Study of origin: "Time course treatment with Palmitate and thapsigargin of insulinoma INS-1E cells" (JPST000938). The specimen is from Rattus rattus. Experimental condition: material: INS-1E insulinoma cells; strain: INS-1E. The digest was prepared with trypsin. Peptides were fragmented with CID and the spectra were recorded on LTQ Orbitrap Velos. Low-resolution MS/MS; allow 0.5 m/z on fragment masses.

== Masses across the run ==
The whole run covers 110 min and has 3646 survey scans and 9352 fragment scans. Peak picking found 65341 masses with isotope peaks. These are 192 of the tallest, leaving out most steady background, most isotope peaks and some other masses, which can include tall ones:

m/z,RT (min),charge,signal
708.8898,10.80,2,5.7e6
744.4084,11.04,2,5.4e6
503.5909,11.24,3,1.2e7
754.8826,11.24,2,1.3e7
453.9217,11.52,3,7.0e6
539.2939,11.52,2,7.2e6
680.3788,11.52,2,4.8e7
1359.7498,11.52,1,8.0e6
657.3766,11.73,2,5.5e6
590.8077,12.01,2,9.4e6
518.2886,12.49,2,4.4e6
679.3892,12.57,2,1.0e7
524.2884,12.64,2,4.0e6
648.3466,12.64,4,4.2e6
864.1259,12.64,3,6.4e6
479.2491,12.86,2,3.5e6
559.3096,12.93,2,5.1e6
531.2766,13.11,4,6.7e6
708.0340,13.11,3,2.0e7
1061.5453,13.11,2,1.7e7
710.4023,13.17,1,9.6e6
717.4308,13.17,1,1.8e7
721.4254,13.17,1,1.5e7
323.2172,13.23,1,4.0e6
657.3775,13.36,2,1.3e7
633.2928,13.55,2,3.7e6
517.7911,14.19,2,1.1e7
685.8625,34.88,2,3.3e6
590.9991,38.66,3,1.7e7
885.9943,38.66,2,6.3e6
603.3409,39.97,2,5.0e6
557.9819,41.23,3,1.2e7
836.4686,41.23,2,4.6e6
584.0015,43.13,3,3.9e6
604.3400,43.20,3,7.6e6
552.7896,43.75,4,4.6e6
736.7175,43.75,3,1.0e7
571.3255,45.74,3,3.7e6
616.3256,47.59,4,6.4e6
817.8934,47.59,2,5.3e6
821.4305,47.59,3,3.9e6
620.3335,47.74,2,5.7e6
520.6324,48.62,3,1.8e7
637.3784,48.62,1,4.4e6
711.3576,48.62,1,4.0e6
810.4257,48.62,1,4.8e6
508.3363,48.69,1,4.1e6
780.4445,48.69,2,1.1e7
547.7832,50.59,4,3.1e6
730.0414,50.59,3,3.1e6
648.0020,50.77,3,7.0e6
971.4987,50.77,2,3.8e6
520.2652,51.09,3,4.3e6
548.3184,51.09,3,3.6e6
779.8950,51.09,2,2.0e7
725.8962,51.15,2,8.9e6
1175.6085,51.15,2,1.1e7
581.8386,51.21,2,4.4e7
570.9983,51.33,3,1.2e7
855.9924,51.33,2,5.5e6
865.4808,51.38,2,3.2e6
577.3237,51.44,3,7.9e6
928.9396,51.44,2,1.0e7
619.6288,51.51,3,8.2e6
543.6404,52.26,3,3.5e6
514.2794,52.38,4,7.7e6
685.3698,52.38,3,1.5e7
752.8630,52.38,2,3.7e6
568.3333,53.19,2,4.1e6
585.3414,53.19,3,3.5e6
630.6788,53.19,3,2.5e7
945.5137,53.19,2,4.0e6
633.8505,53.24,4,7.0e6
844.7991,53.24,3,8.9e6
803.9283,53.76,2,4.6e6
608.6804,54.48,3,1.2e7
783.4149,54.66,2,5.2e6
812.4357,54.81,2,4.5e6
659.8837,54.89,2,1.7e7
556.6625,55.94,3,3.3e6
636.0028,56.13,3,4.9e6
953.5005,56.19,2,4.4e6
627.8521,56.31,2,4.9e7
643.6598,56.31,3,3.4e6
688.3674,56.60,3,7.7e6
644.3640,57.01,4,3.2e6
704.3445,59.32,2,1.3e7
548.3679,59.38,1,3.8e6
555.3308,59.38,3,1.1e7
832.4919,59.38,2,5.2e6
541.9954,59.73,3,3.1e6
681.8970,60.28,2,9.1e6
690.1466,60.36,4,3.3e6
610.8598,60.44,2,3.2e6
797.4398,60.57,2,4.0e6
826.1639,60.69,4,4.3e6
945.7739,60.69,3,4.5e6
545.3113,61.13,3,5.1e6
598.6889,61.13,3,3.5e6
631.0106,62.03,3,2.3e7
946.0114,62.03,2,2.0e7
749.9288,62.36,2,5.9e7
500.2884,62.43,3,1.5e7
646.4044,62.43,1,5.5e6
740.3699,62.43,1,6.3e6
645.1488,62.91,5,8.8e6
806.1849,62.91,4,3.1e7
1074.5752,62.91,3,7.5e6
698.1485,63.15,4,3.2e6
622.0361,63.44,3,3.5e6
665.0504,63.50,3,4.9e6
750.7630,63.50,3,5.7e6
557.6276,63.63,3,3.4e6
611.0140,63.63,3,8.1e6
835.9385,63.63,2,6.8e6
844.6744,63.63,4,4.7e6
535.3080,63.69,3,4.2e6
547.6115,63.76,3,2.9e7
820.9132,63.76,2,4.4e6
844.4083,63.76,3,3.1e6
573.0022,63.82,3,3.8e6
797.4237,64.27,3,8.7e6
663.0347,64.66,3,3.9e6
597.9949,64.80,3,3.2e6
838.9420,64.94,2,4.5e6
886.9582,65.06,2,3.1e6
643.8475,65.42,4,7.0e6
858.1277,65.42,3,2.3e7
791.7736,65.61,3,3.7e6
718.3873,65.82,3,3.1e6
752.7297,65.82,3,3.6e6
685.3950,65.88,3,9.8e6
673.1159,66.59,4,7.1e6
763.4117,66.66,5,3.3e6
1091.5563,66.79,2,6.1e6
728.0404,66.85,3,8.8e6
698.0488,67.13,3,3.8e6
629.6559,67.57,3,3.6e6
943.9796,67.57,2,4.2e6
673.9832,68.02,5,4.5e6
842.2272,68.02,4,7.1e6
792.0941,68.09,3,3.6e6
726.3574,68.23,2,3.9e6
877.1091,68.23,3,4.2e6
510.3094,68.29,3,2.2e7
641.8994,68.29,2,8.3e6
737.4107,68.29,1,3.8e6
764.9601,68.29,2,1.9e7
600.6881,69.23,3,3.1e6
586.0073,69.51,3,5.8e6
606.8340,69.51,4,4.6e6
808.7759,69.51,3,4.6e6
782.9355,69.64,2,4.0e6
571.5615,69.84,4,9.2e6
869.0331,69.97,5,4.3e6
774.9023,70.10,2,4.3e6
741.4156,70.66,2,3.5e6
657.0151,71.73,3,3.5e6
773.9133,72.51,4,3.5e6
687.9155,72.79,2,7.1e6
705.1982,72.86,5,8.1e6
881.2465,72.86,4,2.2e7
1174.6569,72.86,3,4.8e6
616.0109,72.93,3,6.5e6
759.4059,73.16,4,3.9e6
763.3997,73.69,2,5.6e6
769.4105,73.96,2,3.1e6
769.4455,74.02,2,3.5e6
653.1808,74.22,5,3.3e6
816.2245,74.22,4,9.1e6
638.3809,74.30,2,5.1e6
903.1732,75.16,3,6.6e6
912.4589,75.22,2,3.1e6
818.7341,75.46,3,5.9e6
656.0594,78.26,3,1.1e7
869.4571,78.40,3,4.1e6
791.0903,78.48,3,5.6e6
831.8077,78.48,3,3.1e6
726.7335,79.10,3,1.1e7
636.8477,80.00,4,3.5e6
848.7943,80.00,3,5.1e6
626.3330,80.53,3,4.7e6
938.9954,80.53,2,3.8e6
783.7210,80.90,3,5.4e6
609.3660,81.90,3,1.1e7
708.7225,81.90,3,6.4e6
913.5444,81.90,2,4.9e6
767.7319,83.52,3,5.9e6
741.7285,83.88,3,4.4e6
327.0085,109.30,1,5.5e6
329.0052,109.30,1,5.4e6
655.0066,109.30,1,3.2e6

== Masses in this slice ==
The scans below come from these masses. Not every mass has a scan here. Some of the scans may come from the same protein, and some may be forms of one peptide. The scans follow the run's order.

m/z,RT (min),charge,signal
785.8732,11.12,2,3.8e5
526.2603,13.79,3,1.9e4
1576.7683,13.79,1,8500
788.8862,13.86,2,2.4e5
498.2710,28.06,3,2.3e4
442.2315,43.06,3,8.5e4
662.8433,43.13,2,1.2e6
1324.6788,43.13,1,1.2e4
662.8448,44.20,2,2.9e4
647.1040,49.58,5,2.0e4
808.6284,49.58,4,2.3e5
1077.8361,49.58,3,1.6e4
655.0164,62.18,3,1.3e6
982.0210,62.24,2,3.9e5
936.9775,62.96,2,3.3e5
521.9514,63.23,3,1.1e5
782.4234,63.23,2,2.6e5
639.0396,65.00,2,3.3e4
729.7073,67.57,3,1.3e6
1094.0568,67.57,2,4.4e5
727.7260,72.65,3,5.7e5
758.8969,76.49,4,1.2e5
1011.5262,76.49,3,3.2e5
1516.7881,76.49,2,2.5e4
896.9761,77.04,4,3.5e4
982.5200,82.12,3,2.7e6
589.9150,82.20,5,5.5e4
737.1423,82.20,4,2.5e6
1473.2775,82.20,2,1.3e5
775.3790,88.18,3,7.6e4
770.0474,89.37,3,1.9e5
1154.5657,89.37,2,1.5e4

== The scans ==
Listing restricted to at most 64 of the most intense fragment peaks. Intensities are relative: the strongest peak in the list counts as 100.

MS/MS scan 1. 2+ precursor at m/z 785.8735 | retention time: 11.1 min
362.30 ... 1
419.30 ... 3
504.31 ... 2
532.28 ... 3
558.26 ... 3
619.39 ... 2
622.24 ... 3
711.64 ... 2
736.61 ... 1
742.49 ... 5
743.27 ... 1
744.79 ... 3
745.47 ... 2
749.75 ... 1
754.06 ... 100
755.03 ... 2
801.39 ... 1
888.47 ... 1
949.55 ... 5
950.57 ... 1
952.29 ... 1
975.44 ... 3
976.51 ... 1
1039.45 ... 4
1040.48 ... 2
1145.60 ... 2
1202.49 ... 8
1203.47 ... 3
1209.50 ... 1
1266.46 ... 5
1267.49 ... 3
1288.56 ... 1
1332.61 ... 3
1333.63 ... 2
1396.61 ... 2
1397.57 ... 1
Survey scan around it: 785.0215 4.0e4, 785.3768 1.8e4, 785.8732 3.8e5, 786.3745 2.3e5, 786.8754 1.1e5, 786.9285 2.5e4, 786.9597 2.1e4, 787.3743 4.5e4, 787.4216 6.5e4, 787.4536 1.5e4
Best match: [+304.2054]-GGISSGGEGM[+15.9949]QDR [90%]
From: A-kinase anchor protein 8 (Akap8, Q63014, Rattus norvegicus)
Matched peaks: 362.30 is b1, 419.30 is b2, 504.31 is a3, 532.28 is b3, 619.39 is b4, 622.24 is y5, 745.47 is b6-H2O, 949.55 is b8, 950.57 is b8 iso1, 1039.45 is y10, 1040.48 is y10 iso1, 1396.61 is b12, 1397.57 is b12 iso1

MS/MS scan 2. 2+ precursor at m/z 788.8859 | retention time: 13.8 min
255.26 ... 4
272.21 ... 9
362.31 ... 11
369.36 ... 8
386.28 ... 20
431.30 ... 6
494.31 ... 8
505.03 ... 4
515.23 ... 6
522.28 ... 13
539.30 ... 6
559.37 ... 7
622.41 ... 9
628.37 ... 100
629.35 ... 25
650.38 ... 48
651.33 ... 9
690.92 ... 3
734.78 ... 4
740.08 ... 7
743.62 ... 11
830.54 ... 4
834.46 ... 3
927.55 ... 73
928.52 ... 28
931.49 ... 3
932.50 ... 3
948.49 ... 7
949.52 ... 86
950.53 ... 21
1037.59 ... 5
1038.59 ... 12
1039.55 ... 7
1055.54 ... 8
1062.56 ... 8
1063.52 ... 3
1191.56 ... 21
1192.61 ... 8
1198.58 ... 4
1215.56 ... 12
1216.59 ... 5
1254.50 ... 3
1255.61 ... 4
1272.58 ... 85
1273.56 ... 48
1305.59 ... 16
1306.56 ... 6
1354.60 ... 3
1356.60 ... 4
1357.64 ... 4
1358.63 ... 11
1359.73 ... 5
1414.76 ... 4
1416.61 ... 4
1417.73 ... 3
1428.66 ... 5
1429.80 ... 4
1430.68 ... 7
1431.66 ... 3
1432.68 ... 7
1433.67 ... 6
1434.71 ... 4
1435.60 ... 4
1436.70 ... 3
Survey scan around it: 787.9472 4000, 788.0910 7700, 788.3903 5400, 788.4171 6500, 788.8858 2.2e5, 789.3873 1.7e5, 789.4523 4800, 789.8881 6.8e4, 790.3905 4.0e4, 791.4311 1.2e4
Best match: [+304.2054]-GC[+57.0215]QPSDIENPR [99%]
From: Integrin beta (Itgb1, A0ABK0LKB1, Rattus norvegicus)
Matched peaks: 255.26 is y2-NH3, 272.21 is y2, 362.31 is b1, 386.28 is y3, 494.31 is a2, 515.23 is y4, 522.28 is b2, 622.41 is a3, 628.37 is y5, 629.35 is y5 iso1, 650.38 is b3, 651.33 is b3 iso1, 830.54 is y7, 834.46 is b5, 927.55 is y8, 928.52 is y8 iso1, 931.49 is b6-H2O, 949.52 is b6, 950.53 is b6 iso1, 1037.59 is y9-H2O, 1038.59 is y9-NH3, 1039.55 is y9-NH3 iso1, 1055.54 is y9, 1062.56 is b7, 1063.52 is b7 iso1, 1191.56 is b8, 1192.61 is b8 iso1, 1198.58 is y10-NH3, 1215.56 is y10, 1216.59 is y10 iso1, 1305.59 is b9, 1306.56 is b9 iso1

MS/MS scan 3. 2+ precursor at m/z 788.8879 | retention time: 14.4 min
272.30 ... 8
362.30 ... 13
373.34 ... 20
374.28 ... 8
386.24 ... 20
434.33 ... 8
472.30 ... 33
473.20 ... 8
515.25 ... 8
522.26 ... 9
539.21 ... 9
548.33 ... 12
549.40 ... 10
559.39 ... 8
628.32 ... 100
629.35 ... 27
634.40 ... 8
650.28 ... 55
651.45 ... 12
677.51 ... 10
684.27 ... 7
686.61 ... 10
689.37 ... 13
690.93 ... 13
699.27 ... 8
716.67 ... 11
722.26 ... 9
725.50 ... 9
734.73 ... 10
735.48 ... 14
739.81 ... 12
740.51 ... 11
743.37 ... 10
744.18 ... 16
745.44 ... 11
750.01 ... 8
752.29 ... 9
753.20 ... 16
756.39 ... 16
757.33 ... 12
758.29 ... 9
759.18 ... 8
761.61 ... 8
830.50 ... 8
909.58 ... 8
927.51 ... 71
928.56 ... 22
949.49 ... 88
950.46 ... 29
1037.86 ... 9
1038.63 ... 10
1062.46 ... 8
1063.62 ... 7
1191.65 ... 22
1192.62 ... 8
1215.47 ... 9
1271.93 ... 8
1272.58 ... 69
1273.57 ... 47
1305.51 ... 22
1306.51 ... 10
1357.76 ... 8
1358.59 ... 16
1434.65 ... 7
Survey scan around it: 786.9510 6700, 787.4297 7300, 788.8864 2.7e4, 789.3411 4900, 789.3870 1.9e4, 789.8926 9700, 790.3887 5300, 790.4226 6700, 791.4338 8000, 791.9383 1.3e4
Same precursor as scan 2. Shared peaks include scan 2's b9, y2, y3, y4, y5, y7, y8 and y10.
Best match: [+304.2054]-GC[+57.0215]QPSDIENPR [99%]
From: Integrin beta (Itgb1, A0ABK0LKB1, Rattus norvegicus)
Matched peaks: 272.30 is y2, 362.30 is b1, 386.24 is y3, 515.25 is y4, 522.26 is b2, 628.32 is y5, 629.35 is y5 iso1, 650.28 is b3, 651.45 is b3 iso1, 743.37 is y6, 830.50 is y7, 909.58 is y8-H2O, 927.51 is y8, 928.56 is y8 iso1, 949.49 is b6, 950.46 is b6 iso1, 1062.46 is b7, 1191.65 is b8, 1192.62 is b8 iso1, 1215.47 is y10, 1305.51 is b9, 1306.51 is b9 iso1

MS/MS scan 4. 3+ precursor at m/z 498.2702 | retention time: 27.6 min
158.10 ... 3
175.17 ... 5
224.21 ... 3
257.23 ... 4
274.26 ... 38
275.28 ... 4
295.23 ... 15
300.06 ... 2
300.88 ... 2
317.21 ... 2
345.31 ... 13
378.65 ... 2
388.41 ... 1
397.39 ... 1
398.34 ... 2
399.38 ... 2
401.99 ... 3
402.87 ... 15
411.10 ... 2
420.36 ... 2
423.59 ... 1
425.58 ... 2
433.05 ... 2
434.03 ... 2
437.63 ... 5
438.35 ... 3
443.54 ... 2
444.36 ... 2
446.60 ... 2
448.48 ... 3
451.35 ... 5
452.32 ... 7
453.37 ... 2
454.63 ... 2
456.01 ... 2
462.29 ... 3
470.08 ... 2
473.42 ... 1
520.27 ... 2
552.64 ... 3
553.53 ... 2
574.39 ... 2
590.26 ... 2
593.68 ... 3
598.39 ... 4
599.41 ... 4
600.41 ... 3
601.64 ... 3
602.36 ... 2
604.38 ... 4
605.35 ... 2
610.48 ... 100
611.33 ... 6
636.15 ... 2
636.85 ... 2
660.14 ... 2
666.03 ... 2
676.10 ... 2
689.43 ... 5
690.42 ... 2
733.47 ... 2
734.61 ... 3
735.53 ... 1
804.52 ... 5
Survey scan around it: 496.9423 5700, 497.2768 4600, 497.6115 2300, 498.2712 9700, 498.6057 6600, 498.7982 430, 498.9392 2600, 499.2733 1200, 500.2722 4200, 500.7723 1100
Best match: [+304.2054]-RLDDVSNDVR [98%]
From: Dynein, axonemal, assembly factor 5 (Dnaaf5, A0ABK0LDA6, Rattus norvegicus)
Matched peaks: 175.17 is y1, 257.23 is y2-NH3, 274.26 is y2, 295.23 is y5++, 345.31 is y6++ or b3++, 402.87 is y7++ or b4++, 452.32 is b5++, 574.39 is b2, 610.48 is b8++

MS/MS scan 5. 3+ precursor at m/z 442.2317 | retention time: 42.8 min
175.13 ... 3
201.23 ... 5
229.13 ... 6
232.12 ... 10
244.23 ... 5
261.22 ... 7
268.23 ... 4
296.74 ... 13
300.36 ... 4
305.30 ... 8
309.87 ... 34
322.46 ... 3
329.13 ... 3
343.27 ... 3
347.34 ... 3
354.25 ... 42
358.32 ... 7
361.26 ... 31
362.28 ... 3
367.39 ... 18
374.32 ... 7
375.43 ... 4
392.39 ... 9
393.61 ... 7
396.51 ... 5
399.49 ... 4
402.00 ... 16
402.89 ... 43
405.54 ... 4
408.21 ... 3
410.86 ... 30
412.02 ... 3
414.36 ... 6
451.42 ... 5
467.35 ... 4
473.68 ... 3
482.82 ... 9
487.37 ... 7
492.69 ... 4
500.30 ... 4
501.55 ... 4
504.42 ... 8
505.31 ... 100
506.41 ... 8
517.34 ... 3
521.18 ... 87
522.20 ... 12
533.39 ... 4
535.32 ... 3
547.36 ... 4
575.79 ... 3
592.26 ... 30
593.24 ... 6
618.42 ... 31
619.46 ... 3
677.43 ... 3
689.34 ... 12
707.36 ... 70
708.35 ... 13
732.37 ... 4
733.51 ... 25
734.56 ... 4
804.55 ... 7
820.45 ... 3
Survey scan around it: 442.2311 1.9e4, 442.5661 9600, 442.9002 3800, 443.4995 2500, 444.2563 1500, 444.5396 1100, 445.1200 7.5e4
Best match: [+304.2054]-SLLDAC[+57.0215]EGR [99%]
From: Spectrin beta chain (Sptbn1, A6JQC5, Rattus norvegicus)
Matched peaks: 175.13 is y1, 232.12 is y2, 261.22 is y4++, 296.74 is y5++, 309.87 is b3++, 354.25 is y6++, 361.26 is y3, 362.28 is y3 iso1, 367.39 is b4++, 392.39 is b1, 402.89 is b5++, 410.86 is y7++, 467.35 is y8++, 482.82 is b6++, 487.37 is b2-H2O, 505.31 is b2, 506.41 is b2 iso1, 521.18 is y4, 522.20 is y4 iso1, 575.79 is b8++, 592.26 is y5, 593.24 is y5 iso1, 618.42 is b3, 619.46 is b3 iso1, 707.36 is y6, 708.35 is y6 iso1, 733.51 is b4, 734.56 is b4 iso1, 804.55 is b5, 820.45 is y7

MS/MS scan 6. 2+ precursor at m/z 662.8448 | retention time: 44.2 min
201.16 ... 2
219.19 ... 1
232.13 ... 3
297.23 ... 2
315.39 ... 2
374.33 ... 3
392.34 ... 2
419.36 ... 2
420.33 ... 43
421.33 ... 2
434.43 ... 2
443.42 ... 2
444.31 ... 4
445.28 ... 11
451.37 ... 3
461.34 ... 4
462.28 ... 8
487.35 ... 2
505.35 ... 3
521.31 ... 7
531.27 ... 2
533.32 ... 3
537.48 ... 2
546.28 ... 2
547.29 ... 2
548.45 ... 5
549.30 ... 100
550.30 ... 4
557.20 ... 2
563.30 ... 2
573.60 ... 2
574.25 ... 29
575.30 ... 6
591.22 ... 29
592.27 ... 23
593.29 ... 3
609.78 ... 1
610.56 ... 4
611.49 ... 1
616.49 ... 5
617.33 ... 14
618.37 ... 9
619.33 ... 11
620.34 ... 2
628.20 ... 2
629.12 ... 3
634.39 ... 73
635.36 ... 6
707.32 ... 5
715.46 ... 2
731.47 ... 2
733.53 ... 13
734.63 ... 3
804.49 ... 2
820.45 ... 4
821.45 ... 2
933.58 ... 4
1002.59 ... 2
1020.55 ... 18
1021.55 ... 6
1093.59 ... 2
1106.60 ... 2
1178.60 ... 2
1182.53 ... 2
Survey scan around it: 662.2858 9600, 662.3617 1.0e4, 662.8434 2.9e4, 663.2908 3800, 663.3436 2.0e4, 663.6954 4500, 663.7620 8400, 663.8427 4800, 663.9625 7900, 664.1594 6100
Same neutral mass as scan 5, at another charge. The peaks in common include that scan's b1, b2, b4, y2, y4, y6 and y7.
Best match: [+304.2054]-SLLDAC[+57.0215]EGR [99%]
From: Spectrin beta chain (Sptbn1, A6JQC5, Rattus norvegicus)
Matched peaks: 232.13 is y2, 392.34 is b1, 487.35 is b2-H2O, 505.35 is b2, 521.31 is y4, 574.25 is y5-H2O, 707.32 is y6, 733.53 is b4, 734.63 is b4 iso1, 820.45 is y7, 821.45 is y7 iso1, 933.58 is y8, 1093.59 is b7

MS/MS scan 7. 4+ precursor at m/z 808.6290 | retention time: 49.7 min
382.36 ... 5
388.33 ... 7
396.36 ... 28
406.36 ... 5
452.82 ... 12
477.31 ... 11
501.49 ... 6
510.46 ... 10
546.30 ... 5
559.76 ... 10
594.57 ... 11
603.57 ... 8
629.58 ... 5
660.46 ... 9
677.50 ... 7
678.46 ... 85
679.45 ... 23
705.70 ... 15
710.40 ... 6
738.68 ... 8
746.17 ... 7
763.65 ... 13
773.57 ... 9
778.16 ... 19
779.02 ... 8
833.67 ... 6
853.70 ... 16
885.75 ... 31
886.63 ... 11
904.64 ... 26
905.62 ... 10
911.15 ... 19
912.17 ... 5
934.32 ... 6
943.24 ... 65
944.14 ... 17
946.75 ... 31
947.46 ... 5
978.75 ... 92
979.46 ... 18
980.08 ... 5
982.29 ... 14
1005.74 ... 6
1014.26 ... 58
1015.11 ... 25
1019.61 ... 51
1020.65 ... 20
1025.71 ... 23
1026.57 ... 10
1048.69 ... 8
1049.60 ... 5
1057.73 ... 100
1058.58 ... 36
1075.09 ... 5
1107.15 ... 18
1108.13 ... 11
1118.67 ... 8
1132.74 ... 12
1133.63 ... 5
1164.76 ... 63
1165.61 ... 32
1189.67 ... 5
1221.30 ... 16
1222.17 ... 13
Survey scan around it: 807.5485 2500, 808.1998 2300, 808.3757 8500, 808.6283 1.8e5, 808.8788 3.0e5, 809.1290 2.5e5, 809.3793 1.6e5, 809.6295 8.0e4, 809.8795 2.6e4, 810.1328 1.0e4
Best match: [+304.2054]-TASNIIDVSAADSQGM[+15.9949]EQHEYM[+15.9949]DRAR [90%]
From: Ragulator complex protein LAMTOR1 (Lamtor1, Q6P791, Rattus norvegicus)
Matched peaks: 406.36 is b1, 477.31 is b2, 546.30 is b3-H2O, 603.57 is b9++, 660.46 is b4-H2O, 678.46 is b4, 679.45 is b4 iso1, 705.70 is y18+++, 738.68 is y19+++, 773.57 is b5-H2O, 778.16 is y12++, 885.75 is y14++, 904.64 is b6, 905.62 is b6 iso1, 943.24 is y15++, 978.75 is y16++, 1014.26 is y17++, 1019.61 is b7, 1020.65 is b7 iso1, 1048.69 is y18-H2O++, 1057.73 is y18++, 1107.15 is y19++, 1118.67 is b8, 1164.76 is y20++, 1221.30 is y21++

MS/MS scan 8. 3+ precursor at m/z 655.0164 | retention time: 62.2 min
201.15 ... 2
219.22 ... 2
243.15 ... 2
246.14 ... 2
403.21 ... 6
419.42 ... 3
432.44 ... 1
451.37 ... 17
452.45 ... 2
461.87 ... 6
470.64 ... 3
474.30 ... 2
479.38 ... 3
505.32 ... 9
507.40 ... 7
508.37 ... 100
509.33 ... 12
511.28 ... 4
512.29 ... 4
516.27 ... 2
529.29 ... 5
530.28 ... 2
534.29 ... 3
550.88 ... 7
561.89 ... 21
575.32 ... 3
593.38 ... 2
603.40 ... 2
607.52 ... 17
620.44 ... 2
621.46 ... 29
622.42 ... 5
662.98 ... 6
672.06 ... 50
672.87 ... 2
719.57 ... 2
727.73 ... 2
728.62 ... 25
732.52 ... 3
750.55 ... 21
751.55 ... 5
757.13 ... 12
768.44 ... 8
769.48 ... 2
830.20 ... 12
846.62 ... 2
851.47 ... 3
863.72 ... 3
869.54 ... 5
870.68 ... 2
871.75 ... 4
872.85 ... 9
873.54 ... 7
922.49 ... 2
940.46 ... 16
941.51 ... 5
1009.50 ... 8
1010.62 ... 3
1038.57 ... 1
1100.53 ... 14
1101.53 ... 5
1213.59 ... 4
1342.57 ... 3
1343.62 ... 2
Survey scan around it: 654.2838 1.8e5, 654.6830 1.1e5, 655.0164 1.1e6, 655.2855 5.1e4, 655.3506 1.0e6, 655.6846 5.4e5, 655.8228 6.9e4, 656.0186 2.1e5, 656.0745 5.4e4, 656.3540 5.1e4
Best match: [+304.2054]-NDSFTAC[+57.0215]IELGK[+304.2054] [99%]
From: Spectrin beta chain (Sptbn1, A6JQC5, Rattus norvegicus)
Matched peaks: 419.42 is b1, 451.37 is y1, 452.45 is y1 iso1, 461.87 is b6-H2O++, 508.37 is y2, 509.33 is y2 iso1, 534.29 is b2, 550.88 is b7++, 593.38 is a3, 607.52 is b8++, 621.46 is y3, 622.42 is y3 iso1, 672.06 is y9++ or b9++, 719.57 is b10-H2O++, 728.62 is b10++, 732.52 is y4-H2O, 750.55 is y4, 751.55 is y4 iso1, 757.13 is b11++, 768.44 is b4, 769.48 is b4 iso1, 846.62 is y5-NH3, 851.47 is b5-H2O, 863.72 is y5, 869.54 is b5, 870.68 is b5 iso1, 922.49 is b6-H2O, 940.46 is b6, 941.51 is b6 iso1, 1100.53 is b7, 1101.53 is b7 iso1, 1213.59 is b8, 1342.57 is b9, 1343.62 is b9 iso1

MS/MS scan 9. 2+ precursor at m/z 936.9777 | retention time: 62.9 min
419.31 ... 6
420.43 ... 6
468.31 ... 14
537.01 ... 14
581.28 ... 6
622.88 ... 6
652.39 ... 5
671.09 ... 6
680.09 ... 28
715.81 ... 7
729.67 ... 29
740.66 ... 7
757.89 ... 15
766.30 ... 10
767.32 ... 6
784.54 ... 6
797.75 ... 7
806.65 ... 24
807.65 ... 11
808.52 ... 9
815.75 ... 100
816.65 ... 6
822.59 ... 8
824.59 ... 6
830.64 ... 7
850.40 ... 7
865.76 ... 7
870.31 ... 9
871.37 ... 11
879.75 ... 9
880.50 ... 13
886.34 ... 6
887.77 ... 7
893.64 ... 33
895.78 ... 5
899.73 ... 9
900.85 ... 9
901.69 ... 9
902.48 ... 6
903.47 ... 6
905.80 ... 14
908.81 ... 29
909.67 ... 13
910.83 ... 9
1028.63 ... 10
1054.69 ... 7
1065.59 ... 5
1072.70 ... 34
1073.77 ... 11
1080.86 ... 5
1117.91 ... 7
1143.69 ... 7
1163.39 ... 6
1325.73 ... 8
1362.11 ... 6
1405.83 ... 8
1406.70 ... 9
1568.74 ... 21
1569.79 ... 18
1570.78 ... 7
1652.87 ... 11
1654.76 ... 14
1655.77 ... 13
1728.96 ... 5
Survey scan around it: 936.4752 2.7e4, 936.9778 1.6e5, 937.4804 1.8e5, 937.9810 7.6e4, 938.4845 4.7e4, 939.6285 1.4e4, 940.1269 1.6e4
Best match: no peptide assigned

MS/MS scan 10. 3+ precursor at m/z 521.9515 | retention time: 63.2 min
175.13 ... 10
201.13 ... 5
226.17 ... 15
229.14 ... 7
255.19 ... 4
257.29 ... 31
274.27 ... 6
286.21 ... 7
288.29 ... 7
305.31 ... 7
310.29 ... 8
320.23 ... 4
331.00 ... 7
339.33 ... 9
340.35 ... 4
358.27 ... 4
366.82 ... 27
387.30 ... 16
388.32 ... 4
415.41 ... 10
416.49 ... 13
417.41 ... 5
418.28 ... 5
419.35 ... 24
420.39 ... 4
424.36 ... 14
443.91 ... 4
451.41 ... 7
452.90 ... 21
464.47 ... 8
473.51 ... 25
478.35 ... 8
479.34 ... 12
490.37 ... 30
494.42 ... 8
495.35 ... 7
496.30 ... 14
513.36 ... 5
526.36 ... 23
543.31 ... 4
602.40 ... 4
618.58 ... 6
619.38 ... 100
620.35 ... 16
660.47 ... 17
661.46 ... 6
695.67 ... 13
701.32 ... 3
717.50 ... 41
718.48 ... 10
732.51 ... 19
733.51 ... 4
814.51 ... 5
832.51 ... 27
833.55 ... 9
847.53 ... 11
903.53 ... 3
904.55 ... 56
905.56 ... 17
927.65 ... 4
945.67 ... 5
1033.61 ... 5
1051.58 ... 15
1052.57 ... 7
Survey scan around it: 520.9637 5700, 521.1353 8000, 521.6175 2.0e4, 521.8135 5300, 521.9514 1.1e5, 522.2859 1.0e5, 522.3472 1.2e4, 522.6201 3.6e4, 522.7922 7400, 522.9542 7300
Best match: [+304.2054]-NAELDGFPQLR [99%]
From: Kinase suppressor of ras 2 (Ksr2, M0RBD3, Rattus norvegicus)
Matched peaks: 175.13 is y1, 257.29 is y4++, 288.29 is y2, 310.29 is b3++, 331.00 is y5++, 366.82 is b4++, 415.41 is b5-H2O++, 416.49 is y3, 417.41 is y3 iso1, 419.35 is b1, 420.39 is b1 iso1, 424.36 is b5++, 443.91 is b6-H2O++, 452.90 is b6++, 473.51 is y8++, 490.37 is b2, 496.30 is y4-NH3, 513.36 is y4, 526.36 is b7++, 602.40 is b3-NH3, 619.38 is b3, 620.35 is b3 iso1, 660.47 is y5, 661.46 is y5 iso1, 695.67 is b10++, 717.50 is y6, 718.48 is y6 iso1, 732.51 is b4, 733.51 is b4 iso1, 814.51 is y7-H2O, 832.51 is y7, 833.55 is y7 iso1, 847.53 is b5, 904.55 is b6, 905.56 is b6 iso1, 945.67 is y8, 1033.61 is b7-H2O, 1051.58 is b7, 1052.57 is b7 iso1

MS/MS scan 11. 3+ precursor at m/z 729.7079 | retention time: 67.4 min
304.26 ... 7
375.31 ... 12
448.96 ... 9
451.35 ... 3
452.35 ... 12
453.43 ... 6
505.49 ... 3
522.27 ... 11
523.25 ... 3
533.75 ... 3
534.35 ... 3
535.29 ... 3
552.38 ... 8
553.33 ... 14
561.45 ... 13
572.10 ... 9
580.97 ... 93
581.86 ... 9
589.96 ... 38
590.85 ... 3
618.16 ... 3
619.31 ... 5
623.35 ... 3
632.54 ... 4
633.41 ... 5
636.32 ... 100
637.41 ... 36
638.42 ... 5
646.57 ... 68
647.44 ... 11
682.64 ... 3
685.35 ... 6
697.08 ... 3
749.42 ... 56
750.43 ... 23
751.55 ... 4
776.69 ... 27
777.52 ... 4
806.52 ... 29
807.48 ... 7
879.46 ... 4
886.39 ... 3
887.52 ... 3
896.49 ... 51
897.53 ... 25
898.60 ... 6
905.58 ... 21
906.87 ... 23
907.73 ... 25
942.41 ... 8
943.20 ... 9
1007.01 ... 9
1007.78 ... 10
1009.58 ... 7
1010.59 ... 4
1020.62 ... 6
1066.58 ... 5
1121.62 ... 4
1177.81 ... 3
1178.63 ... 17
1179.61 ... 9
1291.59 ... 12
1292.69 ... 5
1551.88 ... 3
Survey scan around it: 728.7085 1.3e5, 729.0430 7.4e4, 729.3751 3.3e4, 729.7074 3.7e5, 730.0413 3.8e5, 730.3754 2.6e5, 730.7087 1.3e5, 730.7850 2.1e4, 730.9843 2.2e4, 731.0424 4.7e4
Best match: [+304.2054]-M[+15.9949]TPGVVDTGLFINM[+15.9949]AER [99%]
From: Ribose-5-phosphate isomerase (Rpia, D4A7L6, Rattus norvegicus)
Matched peaks: 304.26 is y2, 375.31 is y3, 448.96 is y7++, 452.35 is b1, 505.49 is y8++, 522.27 is y4, 523.25 is y4 iso1, 533.75 is y9++, 552.38 is b8-H2O++, 553.33 is b2, 561.45 is b8++, 580.97 is b9-H2O++, 589.96 is b9++, 619.31 is y5-NH3, 636.32 is y5, 637.41 is y5 iso1, 646.57 is b10++, 749.42 is y6, 750.43 is y6 iso1, 776.69 is b12++, 806.52 is b5, 807.48 is b5 iso1, 879.46 is y7-NH3, 887.52 is b6-H2O, 896.49 is y7, 897.53 is y7 iso1, 905.58 is b6, 906.87 is b14++, 1007.01 is b16++, 1009.58 is y8, 1010.59 is y8 iso1, 1020.62 is b7, 1066.58 is y9, 1121.62 is b8, 1178.63 is b9, 1179.61 is b9 iso1, 1291.59 is b10, 1292.69 is b10 iso1, 1551.88 is b12

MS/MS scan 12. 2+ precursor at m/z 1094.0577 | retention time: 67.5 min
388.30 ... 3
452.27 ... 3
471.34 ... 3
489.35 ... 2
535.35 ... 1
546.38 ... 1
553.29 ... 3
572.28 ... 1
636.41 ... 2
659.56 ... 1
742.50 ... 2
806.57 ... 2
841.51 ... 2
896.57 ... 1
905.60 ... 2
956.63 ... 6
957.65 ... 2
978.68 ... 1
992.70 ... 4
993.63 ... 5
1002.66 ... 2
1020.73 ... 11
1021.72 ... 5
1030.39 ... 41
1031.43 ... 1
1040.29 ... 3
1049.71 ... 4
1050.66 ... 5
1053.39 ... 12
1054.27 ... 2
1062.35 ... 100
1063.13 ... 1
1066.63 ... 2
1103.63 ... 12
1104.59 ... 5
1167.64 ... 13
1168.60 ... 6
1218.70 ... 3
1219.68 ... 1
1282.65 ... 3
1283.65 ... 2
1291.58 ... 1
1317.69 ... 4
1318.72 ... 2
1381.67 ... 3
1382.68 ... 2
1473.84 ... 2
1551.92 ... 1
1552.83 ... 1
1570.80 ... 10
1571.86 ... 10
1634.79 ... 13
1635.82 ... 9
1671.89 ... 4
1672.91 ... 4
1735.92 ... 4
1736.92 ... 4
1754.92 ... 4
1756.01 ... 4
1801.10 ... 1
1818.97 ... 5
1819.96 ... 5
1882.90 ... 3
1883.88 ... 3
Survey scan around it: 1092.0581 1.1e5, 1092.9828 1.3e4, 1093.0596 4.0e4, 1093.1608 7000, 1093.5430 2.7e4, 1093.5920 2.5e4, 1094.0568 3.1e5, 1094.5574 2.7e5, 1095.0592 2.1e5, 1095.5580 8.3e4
The same neutral mass as scan 11, at another charge and at about the same time. Recurring here: that scan's b1, b2, b6, b7, b12, y5 and y7.
Best match: [+304.2054]-M[+15.9949]TPGVVDTGLFINM[+15.9949]AER [99%]
From: Ribose-5-phosphate isomerase (Rpia, D4A7L6, Rattus norvegicus)
Matched peaks: 452.27 is b1, 535.35 is b2-H2O, 553.29 is b2, 636.41 is y5, 896.57 is y7, 905.60 is b6, 1002.66 is b7-H2O, 1020.73 is b7, 1021.72 is b7 iso1, 1103.63 is b8-H2O, 1104.59 is b8-H2O iso1, 1167.64 is y10, 1168.60 is y10 iso1, 1282.65 is y11, 1283.65 is y11 iso1, 1381.67 is y12, 1382.68 is y12 iso1, 1551.92 is b12, 1552.83 is b12 iso1, 1634.79 is y15, 1635.82 is y15 iso1, 1735.92 is y16, 1736.92 is y16 iso1

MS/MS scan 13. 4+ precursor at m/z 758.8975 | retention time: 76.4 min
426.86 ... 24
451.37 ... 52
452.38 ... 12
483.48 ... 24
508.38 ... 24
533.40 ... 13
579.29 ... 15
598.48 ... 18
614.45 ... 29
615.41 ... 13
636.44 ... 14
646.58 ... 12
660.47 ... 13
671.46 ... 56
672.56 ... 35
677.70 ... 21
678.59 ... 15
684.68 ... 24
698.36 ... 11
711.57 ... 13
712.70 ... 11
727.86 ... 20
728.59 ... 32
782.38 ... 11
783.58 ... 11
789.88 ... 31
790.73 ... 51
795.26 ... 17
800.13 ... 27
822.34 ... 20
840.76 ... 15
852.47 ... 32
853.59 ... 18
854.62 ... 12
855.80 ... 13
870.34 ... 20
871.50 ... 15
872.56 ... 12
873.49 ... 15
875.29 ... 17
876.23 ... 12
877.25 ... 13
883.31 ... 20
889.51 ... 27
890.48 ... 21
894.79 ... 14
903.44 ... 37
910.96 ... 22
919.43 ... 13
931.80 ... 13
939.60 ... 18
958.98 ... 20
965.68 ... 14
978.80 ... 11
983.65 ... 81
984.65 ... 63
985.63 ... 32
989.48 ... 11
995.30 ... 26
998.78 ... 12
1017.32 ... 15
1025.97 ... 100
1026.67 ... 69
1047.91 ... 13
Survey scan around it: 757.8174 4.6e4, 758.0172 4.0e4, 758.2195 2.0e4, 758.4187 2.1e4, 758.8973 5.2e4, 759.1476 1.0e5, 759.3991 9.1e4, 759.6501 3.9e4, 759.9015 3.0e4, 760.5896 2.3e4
Best match: [+304.2054]-VSEYSLPSDATGPFVLSGYSGYK[+304.2054] [99%]
From: WD repeat-containing protein 91 (Wdr91, B2RYI0, Rattus norvegicus)
Matched peaks: 451.37 is y1, 452.38 is y1 iso1, 614.45 is y2, 615.41 is y2 iso1, 671.46 is y3, 727.86 is b11++, 789.88 is y12++, 840.76 is y13++, 852.47 is b5-H2O, 853.59 is b5-H2O iso1, 983.65 is b6, 1025.97 is y17++

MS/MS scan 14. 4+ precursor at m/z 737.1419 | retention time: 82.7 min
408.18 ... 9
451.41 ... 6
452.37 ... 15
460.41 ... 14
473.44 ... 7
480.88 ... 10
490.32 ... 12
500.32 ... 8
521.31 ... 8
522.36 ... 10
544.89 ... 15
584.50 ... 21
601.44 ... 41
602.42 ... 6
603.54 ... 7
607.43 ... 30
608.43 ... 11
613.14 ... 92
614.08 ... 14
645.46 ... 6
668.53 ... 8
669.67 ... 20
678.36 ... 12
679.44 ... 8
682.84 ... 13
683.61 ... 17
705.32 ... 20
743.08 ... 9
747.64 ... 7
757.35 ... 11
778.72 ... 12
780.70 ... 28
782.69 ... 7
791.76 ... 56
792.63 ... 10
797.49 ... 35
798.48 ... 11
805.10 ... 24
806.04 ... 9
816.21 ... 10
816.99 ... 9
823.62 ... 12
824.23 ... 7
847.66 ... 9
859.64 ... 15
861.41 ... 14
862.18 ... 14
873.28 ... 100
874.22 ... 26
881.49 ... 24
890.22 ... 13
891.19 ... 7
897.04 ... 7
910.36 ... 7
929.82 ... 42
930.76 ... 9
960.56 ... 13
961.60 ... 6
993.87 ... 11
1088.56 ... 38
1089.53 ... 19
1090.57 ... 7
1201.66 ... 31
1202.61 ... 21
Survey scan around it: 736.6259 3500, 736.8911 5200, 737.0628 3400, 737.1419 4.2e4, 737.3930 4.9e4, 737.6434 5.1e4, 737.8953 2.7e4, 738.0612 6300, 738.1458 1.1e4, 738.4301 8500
Best match: [+304.2054]-FTDEYQLYEDIGK[+304.2054]GAFSVVR [99%]
From: Calcium/calmodulin-dependent protein kinase type II subunit beta (Camk2b, P08413, Rattus norvegicus)
Matched peaks: 452.37 is b1, 460.41 is y4, 584.50 is y8++, 601.44 is b7++, 607.43 is y5, 608.43 is y5 iso1, 613.14 is y9++, 668.53 is b3, 669.67 is y10++, 678.36 is y6, 782.69 is y12-H2O++, 791.76 is y12++, 797.49 is b4, 798.48 is b4 iso1, 805.10 is b10++, 861.41 is b11++, 873.28 is y13++, 890.22 is b12++, 929.82 is y14++, 960.56 is b5, 961.60 is b5 iso1, 993.87 is y15++, 1088.56 is b6, 1089.53 is b6 iso1, 1201.66 is b7, 1202.61 is b7 iso1

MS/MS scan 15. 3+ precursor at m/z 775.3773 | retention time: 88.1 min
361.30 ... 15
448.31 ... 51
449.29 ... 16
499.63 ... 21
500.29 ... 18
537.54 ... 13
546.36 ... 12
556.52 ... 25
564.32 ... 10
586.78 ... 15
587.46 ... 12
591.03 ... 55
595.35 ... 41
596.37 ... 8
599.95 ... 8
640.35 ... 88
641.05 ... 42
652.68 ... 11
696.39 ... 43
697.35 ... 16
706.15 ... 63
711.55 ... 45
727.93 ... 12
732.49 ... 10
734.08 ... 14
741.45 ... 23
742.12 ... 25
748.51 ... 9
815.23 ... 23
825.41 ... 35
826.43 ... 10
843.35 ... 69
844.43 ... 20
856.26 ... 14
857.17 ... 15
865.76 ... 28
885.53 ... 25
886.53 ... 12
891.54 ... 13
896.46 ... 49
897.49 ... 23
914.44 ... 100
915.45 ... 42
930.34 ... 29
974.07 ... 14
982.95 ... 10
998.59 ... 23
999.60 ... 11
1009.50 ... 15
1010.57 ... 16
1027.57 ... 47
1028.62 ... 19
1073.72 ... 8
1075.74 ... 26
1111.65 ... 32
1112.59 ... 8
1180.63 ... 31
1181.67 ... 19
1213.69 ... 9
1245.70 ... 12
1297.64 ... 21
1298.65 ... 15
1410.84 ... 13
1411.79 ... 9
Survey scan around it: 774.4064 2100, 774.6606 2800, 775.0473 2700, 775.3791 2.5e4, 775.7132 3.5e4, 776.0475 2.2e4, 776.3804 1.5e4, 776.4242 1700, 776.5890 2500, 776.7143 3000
Best match: [+304.2054]-C[+57.0215]FAADIISVLAM[+31.9898]TM[+15.9949]SGER [40%]
From: 26S proteasome non-ATPase regulatory subunit 2 (Psmd2, Q4FZT9, Rattus norvegicus), if the peptide is right
Matched peaks: 361.30 is y3, 448.31 is y4, 449.29 is y4 iso1, 595.35 is y5, 596.37 is y5 iso1, 696.39 is y6, 697.35 is y6 iso1, 815.23 is b12++, 857.17 is y16++, 865.76 is b13++, 982.95 is b15++, 1075.74 is b17++

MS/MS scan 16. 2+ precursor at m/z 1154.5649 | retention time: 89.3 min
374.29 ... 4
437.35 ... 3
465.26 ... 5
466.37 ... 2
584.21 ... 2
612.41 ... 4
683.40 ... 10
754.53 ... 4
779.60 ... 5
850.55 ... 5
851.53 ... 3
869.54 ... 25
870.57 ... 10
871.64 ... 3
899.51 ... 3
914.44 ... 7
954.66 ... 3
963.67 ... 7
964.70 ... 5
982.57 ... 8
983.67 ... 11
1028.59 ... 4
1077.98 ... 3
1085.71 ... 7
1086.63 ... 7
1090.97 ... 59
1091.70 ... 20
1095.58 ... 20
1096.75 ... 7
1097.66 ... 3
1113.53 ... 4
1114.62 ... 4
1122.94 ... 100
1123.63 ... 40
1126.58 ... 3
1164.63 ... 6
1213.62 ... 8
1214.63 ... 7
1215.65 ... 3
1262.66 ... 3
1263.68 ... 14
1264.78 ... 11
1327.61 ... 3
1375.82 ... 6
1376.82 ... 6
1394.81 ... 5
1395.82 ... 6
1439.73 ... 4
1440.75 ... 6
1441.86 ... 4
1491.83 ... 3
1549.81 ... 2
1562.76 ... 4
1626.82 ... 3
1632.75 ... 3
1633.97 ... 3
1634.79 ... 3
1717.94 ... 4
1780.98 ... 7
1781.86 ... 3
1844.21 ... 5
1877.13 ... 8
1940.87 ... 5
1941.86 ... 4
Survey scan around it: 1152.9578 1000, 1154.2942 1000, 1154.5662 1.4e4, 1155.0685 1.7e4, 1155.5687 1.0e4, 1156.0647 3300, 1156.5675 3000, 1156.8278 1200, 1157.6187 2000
Best match: [+304.2054]-C[+57.0215]FAADIISVLAM[+15.9949]TM[+15.9949]SGER [99%]
From: 26S proteasome non-ATPase regulatory subunit 2 (Psmd2, Q4FZT9, Rattus norvegicus)
Matched peaks: 437.35 is a1, 465.26 is b1, 612.41 is b2, 683.40 is b3, 754.53 is b4, 869.54 is b5, 870.57 is b5 iso1, 914.44 is y8, 954.66 is a6, 982.57 is b6, 1095.58 is b7, 1096.75 is b7 iso1, 1126.58 is y10, 1164.63 is b8-H2O, 1213.62 is y11, 1214.63 is y11 iso1, 1263.68 is b9-H2O, 1264.78 is b9-H2O iso1, 1376.82 is b10-H2O, 1394.81 is b10, 1439.73 is y13

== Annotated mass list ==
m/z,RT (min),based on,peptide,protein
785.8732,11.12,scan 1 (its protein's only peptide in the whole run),[+304.2054]-GGISSGGEGM[+15.9949]QDR,Akap8 (rests on one peptide)
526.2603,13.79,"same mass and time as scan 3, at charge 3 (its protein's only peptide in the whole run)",[+304.2054]-GC[+57.0215]QPSDIENPR,Itgb1 (rests on one peptide)
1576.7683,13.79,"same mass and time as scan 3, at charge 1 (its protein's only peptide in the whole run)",[+304.2054]-GC[+57.0215]QPSDIENPR,Itgb1 (rests on one peptide)
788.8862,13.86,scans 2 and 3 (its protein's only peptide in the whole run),[+304.2054]-GC[+57.0215]QPSDIENPR,Itgb1 (rests on one peptide)
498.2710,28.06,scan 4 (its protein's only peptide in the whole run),[+304.2054]-RLDDVSNDVR,Dnaaf5 (rests on one peptide)
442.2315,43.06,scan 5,[+304.2054]-SLLDAC[+57.0215]EGR,Sptbn1
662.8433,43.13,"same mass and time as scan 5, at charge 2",[+304.2054]-SLLDAC[+57.0215]EGR,Sptbn1
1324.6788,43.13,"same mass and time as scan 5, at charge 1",[+304.2054]-SLLDAC[+57.0215]EGR,Sptbn1
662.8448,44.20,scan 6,[+304.2054]-SLLDAC[+57.0215]EGR,Sptbn1
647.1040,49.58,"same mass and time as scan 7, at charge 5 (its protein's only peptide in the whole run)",[+304.2054]-TASNIIDVSAADSQGM[+15.9949]EQHEYM[+15.9949]DRAR,Lamtor1 (rests on one peptide)
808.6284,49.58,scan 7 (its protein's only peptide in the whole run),[+304.2054]-TASNIIDVSAADSQGM[+15.9949]EQHEYM[+15.9949]DRAR,Lamtor1 (rests on one peptide)
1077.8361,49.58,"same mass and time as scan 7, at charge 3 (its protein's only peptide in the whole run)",[+304.2054]-TASNIIDVSAADSQGM[+15.9949]EQHEYM[+15.9949]DRAR,Lamtor1 (rests on one peptide)
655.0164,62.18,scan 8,[+304.2054]-NDSFTAC[+57.0215]IELGK[+304.2054],Sptbn1
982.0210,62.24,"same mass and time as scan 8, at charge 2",[+304.2054]-NDSFTAC[+57.0215]IELGK[+304.2054],Sptbn1
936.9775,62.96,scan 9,unlabelled,-
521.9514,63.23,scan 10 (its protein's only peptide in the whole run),[+304.2054]-NAELDGFPQLR,Ksr2 (rests on one peptide)
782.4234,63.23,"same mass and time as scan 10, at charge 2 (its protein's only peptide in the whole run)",[+304.2054]-NAELDGFPQLR,Ksr2 (rests on one peptide)
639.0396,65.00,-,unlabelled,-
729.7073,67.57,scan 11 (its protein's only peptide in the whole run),[+304.2054]-M[+15.9949]TPGVVDTGLFINM[+15.9949]AER,Rpia (rests on one peptide)
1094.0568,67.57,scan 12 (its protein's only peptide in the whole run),[+304.2054]-M[+15.9949]TPGVVDTGLFINM[+15.9949]AER,Rpia (rests on one peptide)
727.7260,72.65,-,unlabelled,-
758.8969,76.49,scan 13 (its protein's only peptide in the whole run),[+304.2054]-VSEYSLPSDATGPFVLSGYSGYK[+304.2054],Wdr91 (rests on one peptide)
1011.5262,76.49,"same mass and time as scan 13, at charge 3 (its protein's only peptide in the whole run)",[+304.2054]-VSEYSLPSDATGPFVLSGYSGYK[+304.2054],Wdr91 (rests on one peptide)
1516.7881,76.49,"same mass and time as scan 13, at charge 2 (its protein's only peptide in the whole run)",[+304.2054]-VSEYSLPSDATGPFVLSGYSGYK[+304.2054],Wdr91 (rests on one peptide)
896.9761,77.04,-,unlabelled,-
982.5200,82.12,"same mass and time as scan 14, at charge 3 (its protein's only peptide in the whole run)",[+304.2054]-FTDEYQLYEDIGK[+304.2054]GAFSVVR,Camk2b (rests on one peptide)
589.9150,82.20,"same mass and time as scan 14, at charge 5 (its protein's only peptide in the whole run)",[+304.2054]-FTDEYQLYEDIGK[+304.2054]GAFSVVR,Camk2b (rests on one peptide)
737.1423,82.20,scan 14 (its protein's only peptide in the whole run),[+304.2054]-FTDEYQLYEDIGK[+304.2054]GAFSVVR,Camk2b (rests on one peptide)
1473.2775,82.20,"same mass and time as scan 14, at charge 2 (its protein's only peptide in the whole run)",[+304.2054]-FTDEYQLYEDIGK[+304.2054]GAFSVVR,Camk2b (rests on one peptide)
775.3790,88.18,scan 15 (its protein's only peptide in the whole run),[+304.2054]-C[+57.0215]FAADIISVLAM[+31.9898]TM[+15.9949]SGER (only a guess),"Psmd2, if the peptide is right (rests on one peptide)"
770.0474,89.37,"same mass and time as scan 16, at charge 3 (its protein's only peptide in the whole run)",[+304.2054]-C[+57.0215]FAADIISVLAM[+15.9949]TM[+15.9949]SGER,Psmd2 (rests on one peptide)
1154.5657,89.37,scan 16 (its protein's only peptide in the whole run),[+304.2054]-C[+57.0215]FAADIISVLAM[+15.9949]TM[+15.9949]SGER,Psmd2 (rests on one peptide)

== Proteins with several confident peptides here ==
- Scans 5, 6 and 8: 2 peptides of Spectrin beta chain (Sptbn1, A6JQC5, Rattus norvegicus). These scans cover residues 1895-1903 and 1964-1975 of its 2363 residues.